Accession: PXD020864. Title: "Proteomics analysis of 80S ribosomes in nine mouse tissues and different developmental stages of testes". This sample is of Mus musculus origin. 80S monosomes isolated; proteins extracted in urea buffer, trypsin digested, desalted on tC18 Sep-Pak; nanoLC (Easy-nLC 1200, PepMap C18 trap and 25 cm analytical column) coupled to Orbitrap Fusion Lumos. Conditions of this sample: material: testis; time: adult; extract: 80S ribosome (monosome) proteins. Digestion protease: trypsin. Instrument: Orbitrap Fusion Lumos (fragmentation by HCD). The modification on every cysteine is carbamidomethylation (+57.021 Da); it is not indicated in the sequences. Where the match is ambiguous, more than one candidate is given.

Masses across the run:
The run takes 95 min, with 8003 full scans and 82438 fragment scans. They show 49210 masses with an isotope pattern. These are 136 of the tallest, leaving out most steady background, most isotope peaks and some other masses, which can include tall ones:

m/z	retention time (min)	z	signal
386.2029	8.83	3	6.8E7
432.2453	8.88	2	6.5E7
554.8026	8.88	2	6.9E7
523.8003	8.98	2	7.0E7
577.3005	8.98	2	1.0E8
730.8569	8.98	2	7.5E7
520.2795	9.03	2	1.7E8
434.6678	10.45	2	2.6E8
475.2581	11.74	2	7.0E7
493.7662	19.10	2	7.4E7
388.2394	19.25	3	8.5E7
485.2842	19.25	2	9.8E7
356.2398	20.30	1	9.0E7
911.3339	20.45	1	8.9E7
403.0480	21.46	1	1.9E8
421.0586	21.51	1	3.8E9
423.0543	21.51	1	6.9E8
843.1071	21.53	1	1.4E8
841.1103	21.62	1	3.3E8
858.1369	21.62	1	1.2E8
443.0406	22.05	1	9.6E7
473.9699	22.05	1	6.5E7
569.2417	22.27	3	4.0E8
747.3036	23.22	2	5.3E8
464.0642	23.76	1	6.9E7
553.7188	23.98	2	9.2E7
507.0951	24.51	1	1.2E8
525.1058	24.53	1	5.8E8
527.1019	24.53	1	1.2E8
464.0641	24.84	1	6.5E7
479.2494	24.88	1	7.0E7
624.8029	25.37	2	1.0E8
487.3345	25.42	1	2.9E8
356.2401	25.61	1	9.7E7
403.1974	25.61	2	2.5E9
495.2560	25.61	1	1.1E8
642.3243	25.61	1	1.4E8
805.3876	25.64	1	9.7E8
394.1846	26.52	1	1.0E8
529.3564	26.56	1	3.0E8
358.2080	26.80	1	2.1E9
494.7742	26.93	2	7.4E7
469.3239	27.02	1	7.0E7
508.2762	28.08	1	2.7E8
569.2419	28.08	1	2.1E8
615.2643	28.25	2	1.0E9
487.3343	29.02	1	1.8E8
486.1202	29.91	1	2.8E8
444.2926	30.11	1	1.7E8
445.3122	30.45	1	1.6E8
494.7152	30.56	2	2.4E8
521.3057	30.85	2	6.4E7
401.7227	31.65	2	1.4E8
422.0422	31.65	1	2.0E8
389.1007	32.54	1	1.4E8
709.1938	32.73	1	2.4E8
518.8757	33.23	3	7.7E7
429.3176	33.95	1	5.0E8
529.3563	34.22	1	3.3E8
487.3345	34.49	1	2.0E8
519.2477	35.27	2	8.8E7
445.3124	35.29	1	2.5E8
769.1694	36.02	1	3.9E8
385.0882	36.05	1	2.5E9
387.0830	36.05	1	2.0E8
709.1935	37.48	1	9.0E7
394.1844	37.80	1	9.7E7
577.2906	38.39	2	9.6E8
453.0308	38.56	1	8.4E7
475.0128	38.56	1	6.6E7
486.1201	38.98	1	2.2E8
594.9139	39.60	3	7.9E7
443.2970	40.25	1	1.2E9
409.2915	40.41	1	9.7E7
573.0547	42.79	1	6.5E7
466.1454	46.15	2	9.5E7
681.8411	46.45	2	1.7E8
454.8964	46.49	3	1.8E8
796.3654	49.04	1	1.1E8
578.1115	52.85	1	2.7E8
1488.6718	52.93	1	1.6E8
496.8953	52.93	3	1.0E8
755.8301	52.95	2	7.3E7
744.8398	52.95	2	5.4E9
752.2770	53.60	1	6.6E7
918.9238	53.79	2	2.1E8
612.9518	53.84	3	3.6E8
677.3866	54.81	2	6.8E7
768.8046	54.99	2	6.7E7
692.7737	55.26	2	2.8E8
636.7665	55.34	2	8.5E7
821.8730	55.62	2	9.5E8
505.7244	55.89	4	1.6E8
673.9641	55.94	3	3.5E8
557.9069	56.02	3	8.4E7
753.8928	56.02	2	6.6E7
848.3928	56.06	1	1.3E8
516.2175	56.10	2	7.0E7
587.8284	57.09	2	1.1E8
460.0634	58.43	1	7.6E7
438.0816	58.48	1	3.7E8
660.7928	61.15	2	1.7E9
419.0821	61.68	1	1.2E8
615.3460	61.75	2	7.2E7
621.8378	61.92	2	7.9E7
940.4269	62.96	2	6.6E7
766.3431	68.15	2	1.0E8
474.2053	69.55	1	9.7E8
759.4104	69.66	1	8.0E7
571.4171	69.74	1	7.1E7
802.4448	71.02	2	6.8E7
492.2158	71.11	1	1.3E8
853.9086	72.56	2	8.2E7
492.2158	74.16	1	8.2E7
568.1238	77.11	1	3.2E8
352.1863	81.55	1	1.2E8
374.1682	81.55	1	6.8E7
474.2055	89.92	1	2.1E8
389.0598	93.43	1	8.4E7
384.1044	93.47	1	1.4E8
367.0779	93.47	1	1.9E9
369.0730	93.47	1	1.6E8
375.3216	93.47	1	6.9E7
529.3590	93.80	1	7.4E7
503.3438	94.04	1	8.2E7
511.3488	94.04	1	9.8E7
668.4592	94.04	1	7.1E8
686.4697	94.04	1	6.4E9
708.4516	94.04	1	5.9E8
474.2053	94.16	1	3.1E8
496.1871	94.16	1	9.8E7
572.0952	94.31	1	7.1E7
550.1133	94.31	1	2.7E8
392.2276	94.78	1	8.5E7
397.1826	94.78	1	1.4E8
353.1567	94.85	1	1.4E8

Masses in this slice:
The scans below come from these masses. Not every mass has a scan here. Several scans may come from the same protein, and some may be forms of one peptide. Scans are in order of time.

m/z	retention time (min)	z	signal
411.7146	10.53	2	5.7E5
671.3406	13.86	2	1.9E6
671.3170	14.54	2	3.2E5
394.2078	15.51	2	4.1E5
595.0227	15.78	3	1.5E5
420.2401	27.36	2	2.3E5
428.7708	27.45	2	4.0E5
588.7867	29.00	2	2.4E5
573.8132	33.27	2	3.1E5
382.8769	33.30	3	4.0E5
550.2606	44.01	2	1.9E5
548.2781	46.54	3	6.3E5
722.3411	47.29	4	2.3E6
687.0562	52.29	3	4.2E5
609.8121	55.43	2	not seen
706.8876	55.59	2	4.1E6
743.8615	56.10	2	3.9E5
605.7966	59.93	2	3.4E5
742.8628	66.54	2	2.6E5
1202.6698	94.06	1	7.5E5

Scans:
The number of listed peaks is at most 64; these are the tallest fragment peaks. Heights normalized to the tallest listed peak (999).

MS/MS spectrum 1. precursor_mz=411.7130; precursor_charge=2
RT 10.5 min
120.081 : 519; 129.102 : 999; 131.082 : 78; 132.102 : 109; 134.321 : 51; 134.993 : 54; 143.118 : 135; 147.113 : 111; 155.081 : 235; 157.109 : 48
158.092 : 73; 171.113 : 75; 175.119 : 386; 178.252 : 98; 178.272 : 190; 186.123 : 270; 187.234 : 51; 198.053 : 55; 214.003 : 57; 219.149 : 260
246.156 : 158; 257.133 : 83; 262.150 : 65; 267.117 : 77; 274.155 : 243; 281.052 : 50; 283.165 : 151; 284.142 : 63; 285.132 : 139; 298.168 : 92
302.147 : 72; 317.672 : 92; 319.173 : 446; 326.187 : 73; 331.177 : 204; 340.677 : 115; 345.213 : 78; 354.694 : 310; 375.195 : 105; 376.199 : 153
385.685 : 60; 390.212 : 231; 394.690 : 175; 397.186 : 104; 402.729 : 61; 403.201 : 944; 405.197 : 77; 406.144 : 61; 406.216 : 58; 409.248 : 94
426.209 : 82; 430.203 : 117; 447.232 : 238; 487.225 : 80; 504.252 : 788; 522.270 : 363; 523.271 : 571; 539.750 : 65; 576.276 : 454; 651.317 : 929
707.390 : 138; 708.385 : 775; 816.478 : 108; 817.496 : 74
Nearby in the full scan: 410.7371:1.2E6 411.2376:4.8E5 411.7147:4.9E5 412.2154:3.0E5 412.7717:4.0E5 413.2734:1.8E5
Peak identities:
175.119,y1
262.150,y2
447.232,y4
651.317,y6
319.173,b2
376.199,b3
504.252,b4
157.109,y1-18
158.092,y1-17
430.203,y4-17
302.147,b2-17
487.225,b4-17
403.201,precursor-17^2
120.081,immonium F
Interpretation: (carb)-KFGQGSR
Certainty: probable
Next best: K(carb)FGQGSR, unlikely
Too few site-determining ions to place the modification firmly.
Source protein: Small ribosomal subunit protein uS14 (Rps29, P62274)

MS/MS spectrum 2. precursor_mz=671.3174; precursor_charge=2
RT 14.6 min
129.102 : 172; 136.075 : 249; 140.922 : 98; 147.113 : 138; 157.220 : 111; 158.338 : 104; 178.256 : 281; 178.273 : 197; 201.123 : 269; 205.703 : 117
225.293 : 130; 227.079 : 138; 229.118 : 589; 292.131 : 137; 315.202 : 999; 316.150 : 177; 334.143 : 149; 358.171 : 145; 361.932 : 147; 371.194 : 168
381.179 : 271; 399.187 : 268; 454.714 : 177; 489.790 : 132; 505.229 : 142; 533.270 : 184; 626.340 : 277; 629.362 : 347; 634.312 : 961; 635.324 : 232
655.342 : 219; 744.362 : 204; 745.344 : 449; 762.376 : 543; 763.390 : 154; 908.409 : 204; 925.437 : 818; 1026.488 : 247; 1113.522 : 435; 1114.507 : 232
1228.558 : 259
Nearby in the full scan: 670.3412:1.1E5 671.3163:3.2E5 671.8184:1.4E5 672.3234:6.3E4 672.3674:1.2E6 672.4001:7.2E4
Peak identities:
147.113,y1
533.270,y5
634.312,y6
762.376,y7
925.437,y8
1026.488,y9
1113.522,y10
1228.558,y11
229.118,b2
316.150,b3
129.102,y1-18
744.362,y7-18
745.344,y7-17
908.409,y8-17
454.714,y8-17^2
505.229,y9-17^2
399.187,b4-18
201.123,a2
292.131,int(YQ)
136.075,immonium Y
Interpretation: LDSTYQTNGNTK
Certainty: confident
Source protein: Torsin-1A-interacting protein 1 (Tor1aip1, Q921T2)

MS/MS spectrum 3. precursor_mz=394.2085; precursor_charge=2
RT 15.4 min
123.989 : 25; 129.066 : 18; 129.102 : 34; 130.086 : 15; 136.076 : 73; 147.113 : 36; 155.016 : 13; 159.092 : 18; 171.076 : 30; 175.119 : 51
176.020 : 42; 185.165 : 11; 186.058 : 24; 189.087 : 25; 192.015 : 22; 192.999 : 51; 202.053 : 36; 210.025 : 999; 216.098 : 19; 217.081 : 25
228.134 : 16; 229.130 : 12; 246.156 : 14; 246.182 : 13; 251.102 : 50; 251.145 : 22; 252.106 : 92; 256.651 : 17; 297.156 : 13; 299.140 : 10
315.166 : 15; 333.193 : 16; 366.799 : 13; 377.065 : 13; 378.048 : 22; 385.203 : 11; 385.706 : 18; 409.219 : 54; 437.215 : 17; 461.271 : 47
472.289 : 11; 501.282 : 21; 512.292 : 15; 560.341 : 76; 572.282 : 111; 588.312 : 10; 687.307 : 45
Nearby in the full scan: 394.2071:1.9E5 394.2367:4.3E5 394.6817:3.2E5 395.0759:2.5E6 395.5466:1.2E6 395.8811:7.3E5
Peak identities:
147.113,y1
333.193,y2
501.282,y4
251.145,y4^2
588.312,y5
129.102,y1-18
130.086,y1-17
437.215,b5-18
385.203,precursor-18^2
159.092,immonium W
Interpretation: QASPAWK
Certainty: probable
Source protein: Male-enhanced antigen 1 (Mea1, Q64327)

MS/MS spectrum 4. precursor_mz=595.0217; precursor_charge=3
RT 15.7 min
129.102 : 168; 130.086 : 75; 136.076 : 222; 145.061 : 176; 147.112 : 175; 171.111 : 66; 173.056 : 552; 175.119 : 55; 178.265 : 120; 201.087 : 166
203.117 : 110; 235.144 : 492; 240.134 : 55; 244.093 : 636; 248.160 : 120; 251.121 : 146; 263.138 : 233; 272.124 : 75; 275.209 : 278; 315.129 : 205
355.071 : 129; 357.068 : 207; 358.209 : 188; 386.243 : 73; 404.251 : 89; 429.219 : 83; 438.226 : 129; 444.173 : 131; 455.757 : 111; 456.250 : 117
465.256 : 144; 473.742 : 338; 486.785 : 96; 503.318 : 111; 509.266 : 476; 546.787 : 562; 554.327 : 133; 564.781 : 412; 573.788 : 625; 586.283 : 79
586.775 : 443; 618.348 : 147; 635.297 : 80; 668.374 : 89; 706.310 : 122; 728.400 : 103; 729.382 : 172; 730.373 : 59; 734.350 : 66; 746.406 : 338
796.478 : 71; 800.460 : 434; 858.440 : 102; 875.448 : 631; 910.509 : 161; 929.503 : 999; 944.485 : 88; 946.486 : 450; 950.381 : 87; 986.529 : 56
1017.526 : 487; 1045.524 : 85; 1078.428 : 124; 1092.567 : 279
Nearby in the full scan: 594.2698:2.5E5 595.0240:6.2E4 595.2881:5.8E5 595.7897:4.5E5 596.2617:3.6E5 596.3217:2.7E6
Peak identities: none
Interpretation: unassigned

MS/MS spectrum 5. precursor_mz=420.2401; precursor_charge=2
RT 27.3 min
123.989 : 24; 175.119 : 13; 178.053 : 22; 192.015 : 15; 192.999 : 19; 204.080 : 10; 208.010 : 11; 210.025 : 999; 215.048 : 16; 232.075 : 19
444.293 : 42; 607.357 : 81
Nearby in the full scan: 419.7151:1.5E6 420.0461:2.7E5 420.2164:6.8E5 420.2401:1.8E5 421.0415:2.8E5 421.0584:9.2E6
Peak identities:
175.119,y1
Interpretation: DLHVSLR
Certainty: possible
Source protein: Angiotensin-converting enzyme (Ace, P09470), if the peptide is right

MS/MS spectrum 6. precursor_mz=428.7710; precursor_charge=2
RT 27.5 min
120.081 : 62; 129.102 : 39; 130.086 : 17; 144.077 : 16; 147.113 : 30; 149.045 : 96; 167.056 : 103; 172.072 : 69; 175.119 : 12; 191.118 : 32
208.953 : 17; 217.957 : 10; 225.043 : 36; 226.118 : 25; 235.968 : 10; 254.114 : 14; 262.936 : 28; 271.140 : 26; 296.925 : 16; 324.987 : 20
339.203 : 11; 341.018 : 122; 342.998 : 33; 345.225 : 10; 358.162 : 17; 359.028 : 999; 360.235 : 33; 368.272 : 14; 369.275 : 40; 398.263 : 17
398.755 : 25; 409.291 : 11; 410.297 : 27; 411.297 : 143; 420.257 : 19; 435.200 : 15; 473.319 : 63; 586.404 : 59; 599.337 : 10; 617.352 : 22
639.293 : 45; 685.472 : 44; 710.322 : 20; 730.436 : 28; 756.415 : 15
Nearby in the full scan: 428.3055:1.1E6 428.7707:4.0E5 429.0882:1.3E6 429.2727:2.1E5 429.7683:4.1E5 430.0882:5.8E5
Peak identities:
175.119,y1
345.225,y3
473.319,y4
586.404,y5
685.472,y6
172.072,b2
271.140,b3
254.114,b3-17
144.077,a2
420.257,precursor-17^2
Interpretation: GNVLKGLR
Certainty: probable
Source protein: C2H2-type domain-containing protein (Zfp105, Q3UHV1)

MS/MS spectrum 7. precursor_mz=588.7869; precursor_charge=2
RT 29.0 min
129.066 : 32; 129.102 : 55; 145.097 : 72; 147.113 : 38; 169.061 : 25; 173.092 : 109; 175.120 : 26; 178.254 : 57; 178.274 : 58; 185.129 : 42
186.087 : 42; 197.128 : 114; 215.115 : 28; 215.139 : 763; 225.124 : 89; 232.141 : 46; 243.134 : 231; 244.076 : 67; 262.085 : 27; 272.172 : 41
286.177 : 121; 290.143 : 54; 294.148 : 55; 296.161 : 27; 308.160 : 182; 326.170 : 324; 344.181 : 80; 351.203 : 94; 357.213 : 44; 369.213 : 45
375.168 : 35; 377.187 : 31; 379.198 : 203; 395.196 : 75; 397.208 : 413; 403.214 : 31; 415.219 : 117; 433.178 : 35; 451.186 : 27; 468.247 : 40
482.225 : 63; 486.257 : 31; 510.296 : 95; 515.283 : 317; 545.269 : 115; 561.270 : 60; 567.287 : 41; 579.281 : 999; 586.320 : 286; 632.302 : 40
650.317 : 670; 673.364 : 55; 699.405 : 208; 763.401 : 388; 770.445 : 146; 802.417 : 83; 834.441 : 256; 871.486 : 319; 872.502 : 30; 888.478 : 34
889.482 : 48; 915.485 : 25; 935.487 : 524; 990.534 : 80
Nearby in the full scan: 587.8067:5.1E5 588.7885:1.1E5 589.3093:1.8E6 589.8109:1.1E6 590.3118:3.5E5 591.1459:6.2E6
Peak identities:
175.120,y1
232.141,y2
545.269,y5
673.364,y6
802.417,y7
915.485,y8
262.085,b2
375.168,b3
632.302,b5
215.115,y2-17
244.076,b2-18
Interpretation: (carb)-SMLEKPTDGR
Certainty: unlikely
Source protein: Angiotensin-converting enzyme (Ace, P09470), if the peptide is right

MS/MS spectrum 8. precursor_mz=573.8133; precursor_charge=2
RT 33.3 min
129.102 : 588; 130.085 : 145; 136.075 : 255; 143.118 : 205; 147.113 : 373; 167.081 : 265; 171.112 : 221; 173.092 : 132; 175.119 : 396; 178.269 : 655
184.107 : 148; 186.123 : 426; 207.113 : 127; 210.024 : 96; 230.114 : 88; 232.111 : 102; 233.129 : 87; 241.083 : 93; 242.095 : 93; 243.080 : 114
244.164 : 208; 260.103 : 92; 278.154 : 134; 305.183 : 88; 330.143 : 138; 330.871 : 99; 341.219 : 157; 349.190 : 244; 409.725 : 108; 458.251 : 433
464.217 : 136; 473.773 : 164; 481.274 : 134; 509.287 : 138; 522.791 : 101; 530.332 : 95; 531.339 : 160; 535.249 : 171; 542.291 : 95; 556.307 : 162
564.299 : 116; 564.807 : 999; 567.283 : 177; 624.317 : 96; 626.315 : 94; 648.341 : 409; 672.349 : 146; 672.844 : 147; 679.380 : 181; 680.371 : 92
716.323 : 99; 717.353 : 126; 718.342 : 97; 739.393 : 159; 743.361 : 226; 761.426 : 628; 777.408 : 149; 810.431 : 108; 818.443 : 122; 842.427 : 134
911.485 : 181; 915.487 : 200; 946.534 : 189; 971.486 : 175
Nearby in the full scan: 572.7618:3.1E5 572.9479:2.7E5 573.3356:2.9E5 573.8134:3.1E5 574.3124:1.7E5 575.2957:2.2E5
Peak identities:
147.113,y1
278.154,y2
349.190,y3
464.217,y4
535.249,y5
648.341,y6
761.426,y7
946.534,y9
473.773,y9^2
509.287,y10^2
129.102,y1-18
130.085,y1-17
481.274,b5-18
173.092,a2
230.114,a3
564.807,precursor-18^2
Interpretation: EAGKLLADAMK
Certainty: confident
Source protein: Angiotensin-converting enzyme (Ace, P09470)
Further peaks fit a co-eluting peptide: YATALYSAASK, 2+, precursor 573.29. Ions: y3 305.183, y6 626.315, y7 739.393, y8 810.431, y9 911.485

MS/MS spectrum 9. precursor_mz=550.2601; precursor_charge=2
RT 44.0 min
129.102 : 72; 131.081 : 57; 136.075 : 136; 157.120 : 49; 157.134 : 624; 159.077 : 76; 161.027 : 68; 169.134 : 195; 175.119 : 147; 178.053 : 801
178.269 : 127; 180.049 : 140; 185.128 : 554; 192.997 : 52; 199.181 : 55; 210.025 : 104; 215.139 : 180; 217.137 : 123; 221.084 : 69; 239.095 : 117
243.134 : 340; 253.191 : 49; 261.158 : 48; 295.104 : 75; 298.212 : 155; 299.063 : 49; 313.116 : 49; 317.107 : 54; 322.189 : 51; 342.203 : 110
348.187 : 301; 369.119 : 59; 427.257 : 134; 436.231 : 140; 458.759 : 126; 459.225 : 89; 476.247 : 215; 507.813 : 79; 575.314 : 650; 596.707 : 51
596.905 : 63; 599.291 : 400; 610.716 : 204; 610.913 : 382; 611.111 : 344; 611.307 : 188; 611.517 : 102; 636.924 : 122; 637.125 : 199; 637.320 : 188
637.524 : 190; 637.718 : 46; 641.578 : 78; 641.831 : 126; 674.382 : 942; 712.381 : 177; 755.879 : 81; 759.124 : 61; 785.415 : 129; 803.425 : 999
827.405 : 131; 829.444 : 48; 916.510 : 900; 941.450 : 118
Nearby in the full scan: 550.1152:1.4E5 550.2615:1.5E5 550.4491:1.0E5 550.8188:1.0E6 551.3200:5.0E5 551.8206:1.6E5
Peak identities:
175.119,y1
322.189,y2
436.231,y3
599.291,y4
712.381,y5
827.405,y6
941.450,y7
159.077,b2
131.081,a2
136.075,immonium Y
Interpretation: ASNDLYNFR
Certainty: probable
Source protein: Cystatin-13 (Cst13, Q80ZN5)
Further peaks fit a co-eluting peptide: ALLEVVQSGGK, 2+, precursor 550.82. Ions: b2 185.128, y3 261.158, b3 298.212, y4 348.187, b4 427.257, y5 476.247, y6 575.314, y7 674.382, y8 803.425, y9 916.510

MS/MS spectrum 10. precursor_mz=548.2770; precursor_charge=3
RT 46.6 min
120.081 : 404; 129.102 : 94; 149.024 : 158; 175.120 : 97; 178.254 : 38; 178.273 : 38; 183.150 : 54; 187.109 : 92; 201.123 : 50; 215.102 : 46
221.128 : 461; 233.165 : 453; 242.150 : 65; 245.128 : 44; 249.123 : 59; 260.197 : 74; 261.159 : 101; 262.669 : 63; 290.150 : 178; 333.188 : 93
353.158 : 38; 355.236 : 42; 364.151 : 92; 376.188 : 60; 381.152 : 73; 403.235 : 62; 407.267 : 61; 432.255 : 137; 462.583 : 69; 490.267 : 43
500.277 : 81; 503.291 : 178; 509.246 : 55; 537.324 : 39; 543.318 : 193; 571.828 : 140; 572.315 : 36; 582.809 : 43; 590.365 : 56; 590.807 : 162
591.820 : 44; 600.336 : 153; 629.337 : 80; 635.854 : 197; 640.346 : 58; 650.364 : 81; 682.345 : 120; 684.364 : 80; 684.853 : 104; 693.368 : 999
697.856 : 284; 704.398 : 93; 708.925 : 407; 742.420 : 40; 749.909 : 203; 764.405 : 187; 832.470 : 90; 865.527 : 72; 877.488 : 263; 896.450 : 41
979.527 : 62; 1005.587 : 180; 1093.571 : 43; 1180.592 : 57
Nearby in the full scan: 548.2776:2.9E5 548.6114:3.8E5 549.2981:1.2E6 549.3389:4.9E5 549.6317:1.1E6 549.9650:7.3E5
Peak identities:
175.120,y1
590.365,y5
704.398,y6
832.470,y7
979.527,y8
490.267,y8^2
1093.571,y9
1180.592,y10
590.807,y10^2
640.346,y11^2
697.856,y12^2
249.123,b2
364.151,b3
221.128,a2
120.081,immonium F
Interpretation: TFDVSNFQNSSIKR
Certainty: confident
Source protein: Angiotensin-converting enzyme (Ace, P09470)

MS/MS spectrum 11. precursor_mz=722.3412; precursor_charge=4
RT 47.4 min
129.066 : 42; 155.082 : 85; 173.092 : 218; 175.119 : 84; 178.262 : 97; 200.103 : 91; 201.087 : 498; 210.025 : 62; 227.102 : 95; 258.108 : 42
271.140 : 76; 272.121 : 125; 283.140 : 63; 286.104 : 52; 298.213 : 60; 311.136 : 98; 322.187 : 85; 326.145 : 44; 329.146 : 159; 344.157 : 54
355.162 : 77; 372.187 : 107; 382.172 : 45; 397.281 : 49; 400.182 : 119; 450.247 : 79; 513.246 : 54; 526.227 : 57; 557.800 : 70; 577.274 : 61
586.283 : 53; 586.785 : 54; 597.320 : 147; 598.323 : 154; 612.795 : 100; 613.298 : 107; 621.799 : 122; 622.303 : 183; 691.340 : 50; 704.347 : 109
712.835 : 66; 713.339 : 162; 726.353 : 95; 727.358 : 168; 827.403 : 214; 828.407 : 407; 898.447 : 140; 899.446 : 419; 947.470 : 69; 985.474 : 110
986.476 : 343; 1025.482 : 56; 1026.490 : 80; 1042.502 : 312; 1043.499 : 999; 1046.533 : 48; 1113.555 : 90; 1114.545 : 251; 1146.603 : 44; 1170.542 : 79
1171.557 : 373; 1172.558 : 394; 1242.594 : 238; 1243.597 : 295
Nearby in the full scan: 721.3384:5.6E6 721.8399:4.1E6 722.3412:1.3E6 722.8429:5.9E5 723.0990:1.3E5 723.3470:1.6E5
Peak identities: none
Interpretation: no reliable match

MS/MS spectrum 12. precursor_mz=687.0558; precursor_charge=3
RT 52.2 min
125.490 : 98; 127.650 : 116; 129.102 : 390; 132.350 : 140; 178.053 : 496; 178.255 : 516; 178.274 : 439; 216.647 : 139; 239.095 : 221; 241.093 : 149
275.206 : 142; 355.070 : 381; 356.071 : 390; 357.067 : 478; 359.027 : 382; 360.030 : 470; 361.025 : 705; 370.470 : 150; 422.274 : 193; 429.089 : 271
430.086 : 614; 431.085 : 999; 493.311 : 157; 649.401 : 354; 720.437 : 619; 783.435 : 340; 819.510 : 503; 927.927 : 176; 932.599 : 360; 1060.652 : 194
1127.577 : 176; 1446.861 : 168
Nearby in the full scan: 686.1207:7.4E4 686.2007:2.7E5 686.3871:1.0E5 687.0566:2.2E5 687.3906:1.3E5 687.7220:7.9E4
Peak identities:
275.206,y2
422.274,y3
493.311,y4
649.401,y6
720.437,y7
819.510,y8
932.599,y9
1060.652,y10
783.435,b8
1127.577,b11
129.102,y1-18
Interpretation: KVQGGALEESQLVAGVAFKK
Certainty: probable
Source protein: T-complex protein 1 subunit eta (Cct7, P80313)

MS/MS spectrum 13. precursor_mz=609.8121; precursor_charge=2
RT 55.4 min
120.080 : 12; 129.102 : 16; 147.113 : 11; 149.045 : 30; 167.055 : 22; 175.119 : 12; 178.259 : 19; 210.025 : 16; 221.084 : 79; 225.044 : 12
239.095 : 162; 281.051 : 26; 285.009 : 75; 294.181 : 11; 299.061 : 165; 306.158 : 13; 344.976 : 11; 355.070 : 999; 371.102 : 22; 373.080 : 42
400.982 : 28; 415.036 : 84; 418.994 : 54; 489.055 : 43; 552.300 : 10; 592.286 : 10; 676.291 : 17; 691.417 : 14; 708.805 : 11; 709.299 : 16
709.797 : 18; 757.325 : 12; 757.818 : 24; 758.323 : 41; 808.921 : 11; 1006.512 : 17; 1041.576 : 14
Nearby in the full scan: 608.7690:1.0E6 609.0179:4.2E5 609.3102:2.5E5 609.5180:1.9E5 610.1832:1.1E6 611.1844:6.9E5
Peak identities:
147.113,y1
294.181,y2
691.417,y6
1006.512,y9
552.300,y10^2
129.102,y1-18
120.080,immonium F
Interpretation: NPDEALQGVFK at M+1
Certainty: probable
Source protein: Tubulin polymerization-promoting protein family member 2 (Tppp2, Q0P5Y3)

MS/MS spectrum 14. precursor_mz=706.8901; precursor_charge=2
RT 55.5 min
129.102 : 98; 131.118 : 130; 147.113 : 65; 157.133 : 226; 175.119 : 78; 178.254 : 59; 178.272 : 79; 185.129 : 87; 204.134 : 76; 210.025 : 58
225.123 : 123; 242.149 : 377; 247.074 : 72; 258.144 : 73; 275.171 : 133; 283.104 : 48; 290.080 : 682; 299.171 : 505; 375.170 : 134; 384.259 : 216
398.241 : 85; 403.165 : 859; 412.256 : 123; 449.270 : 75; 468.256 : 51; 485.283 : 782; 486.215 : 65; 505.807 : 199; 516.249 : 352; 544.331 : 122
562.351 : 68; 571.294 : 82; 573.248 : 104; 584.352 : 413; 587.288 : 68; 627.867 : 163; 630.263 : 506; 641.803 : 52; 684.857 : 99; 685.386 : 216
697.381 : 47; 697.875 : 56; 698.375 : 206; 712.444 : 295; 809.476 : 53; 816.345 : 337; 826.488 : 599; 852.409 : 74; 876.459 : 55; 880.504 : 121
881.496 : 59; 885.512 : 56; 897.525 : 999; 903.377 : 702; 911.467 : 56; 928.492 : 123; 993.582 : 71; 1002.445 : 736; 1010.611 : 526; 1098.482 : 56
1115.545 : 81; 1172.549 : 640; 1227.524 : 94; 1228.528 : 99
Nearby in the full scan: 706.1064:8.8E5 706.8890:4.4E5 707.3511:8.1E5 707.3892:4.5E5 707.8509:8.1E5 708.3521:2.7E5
Peak identities: none
Interpretation: not identified

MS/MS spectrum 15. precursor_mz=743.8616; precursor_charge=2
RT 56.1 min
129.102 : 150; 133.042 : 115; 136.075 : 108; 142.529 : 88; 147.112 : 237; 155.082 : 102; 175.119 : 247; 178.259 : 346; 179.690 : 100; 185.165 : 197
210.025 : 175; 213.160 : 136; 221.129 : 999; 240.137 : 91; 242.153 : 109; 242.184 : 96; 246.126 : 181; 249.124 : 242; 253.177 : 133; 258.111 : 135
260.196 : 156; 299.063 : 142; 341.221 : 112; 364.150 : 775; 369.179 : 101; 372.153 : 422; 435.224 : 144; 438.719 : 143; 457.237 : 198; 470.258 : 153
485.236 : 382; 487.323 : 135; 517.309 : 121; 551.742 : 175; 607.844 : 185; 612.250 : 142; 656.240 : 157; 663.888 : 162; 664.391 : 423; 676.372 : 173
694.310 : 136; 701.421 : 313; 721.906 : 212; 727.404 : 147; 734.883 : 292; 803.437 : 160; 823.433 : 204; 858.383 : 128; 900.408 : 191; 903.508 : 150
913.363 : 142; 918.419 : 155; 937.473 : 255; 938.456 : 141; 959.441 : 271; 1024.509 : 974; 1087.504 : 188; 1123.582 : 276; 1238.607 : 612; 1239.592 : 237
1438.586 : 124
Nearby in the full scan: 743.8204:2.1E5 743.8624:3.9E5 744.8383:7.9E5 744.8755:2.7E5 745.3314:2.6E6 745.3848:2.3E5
Against scan 10, this peptide measures about 156.10 Da lighter. Shared peaks include that scan's b2 and b3. Shifted by that mass: that scan's y7 to 676.372 (y6 here), y8 to 823.433 (y7 here), y9 to 937.473 (y8 here), y10 to 1024.509 (y9 here).
Peak identities:
147.112,y1
260.196,y2
676.372,y6
823.433,y7
937.473,y8
1024.509,y9
1123.582,y10
1238.607,y11
249.124,b2
364.150,b3
129.102,y1-18
221.129,a2
Interpretation: TFDVSNFQNSSIK
Certainty: confident
Source protein: Angiotensin-converting enzyme (Ace, P09470)

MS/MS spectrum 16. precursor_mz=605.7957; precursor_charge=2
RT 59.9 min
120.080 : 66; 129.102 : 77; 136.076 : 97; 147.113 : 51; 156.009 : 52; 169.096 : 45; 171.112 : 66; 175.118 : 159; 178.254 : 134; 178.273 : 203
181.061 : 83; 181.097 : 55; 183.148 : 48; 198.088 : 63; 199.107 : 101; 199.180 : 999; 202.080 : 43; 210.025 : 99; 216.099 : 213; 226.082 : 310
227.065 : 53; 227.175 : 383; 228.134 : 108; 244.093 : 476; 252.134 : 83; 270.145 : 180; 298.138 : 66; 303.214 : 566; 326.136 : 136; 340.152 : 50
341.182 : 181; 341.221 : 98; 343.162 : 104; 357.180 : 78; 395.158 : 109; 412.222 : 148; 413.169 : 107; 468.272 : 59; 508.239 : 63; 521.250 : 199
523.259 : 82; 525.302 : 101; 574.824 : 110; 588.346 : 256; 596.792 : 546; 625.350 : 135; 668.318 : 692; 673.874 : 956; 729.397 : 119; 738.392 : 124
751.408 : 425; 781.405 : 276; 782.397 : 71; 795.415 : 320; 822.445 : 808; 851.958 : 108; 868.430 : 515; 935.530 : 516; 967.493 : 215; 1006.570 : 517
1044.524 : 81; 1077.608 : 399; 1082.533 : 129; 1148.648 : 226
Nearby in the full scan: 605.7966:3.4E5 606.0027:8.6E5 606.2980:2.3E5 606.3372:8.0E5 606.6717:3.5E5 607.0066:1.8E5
Peak identities:
175.118,y1
521.250,y4
668.318,y5
781.405,y6
868.430,y7
967.493,y8
1082.533,y9
244.093,b2
343.162,b3
226.082,b2-18
227.065,b2-17
326.136,b3-17
413.169,b4-17
216.099,a2
596.792,precursor-18^2
120.080,immonium F
Interpretation: QDVSIFNMTR
Certainty: confident
Source protein: Fructose-bisphosphate aldolase (Aldoart1, A6ZI46)

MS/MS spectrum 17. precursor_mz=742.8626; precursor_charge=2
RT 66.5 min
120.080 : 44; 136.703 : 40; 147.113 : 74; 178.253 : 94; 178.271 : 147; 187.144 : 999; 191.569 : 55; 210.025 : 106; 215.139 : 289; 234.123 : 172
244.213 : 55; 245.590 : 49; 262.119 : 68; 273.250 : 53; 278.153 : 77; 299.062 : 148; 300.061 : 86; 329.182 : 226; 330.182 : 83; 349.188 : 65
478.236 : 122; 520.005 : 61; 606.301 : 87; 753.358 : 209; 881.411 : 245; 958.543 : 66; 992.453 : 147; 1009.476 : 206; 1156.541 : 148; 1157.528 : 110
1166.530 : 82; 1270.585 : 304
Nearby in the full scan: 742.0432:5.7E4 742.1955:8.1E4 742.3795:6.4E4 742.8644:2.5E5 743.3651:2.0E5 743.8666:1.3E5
Peak identities:
147.113,y1
278.153,y2
349.188,y3
478.236,y4
606.301,y5
753.358,y6
881.411,y7
1009.476,y8
1156.541,y9
1270.585,y10
215.139,b2
329.182,b3
992.453,y8-17
187.144,a2
234.123,int(NF-28)
262.119,int(NF)
120.080,immonium F
Interpretation: TINFQQFQEAMK
Certainty: confident
Source protein: Tubulin polymerization-promoting protein family member 2 (Tppp2, Q0P5Y3)

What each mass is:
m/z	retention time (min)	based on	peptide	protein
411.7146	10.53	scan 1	(carb)-KFGQGSR (site uncertain)	Rps29
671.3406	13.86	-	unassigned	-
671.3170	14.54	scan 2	LDSTYQTNGNTK	Tor1aip1
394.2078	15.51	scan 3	QASPAWK	Mea1
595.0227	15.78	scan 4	unassigned	-
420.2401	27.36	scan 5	DLHVSLR (uncertain)	Ace, if the peptide is right
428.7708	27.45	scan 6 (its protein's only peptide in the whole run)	GNVLKGLR	Zfp105 (rests on one peptide)
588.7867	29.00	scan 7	(carb)-SMLEKPTDGR (only a guess)	Ace, if the peptide is right
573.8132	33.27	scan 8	EAGKLLADAMK	Ace
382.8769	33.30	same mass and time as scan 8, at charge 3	EAGKLLADAMK	Ace
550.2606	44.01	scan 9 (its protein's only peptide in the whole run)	ASNDLYNFR	Cst13 (rests on one peptide)
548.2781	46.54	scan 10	TFDVSNFQNSSIKR	Ace
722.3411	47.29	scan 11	unassigned	-
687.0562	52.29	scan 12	KVQGGALEESQLVAGVAFKK	Cct7
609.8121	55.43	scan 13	NPDEALQGVFK at M+1	Tppp2
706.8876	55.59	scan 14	unassigned	-
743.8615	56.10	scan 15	TFDVSNFQNSSIK	Ace
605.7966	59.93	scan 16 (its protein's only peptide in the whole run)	QDVSIFNMTR	Aldoart1 (rests on one peptide)
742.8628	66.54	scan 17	TINFQQFQEAMK	Tppp2
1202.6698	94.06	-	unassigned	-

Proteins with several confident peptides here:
- Scans 8, 10 and 15: 3 peptides of Angiotensin-converting enzyme (Ace, P09470). These scans cover residues 711-724 and 1167-1177 of its 1312 residues. Scans 5 and 7 may belong here too.
- Scans 13 and 17: 2 peptides of Tubulin polymerization-promoting protein family member 2 (Tppp2, Q0P5Y3). These scans cover residues 64-75 and 86-96 of its 170 residues.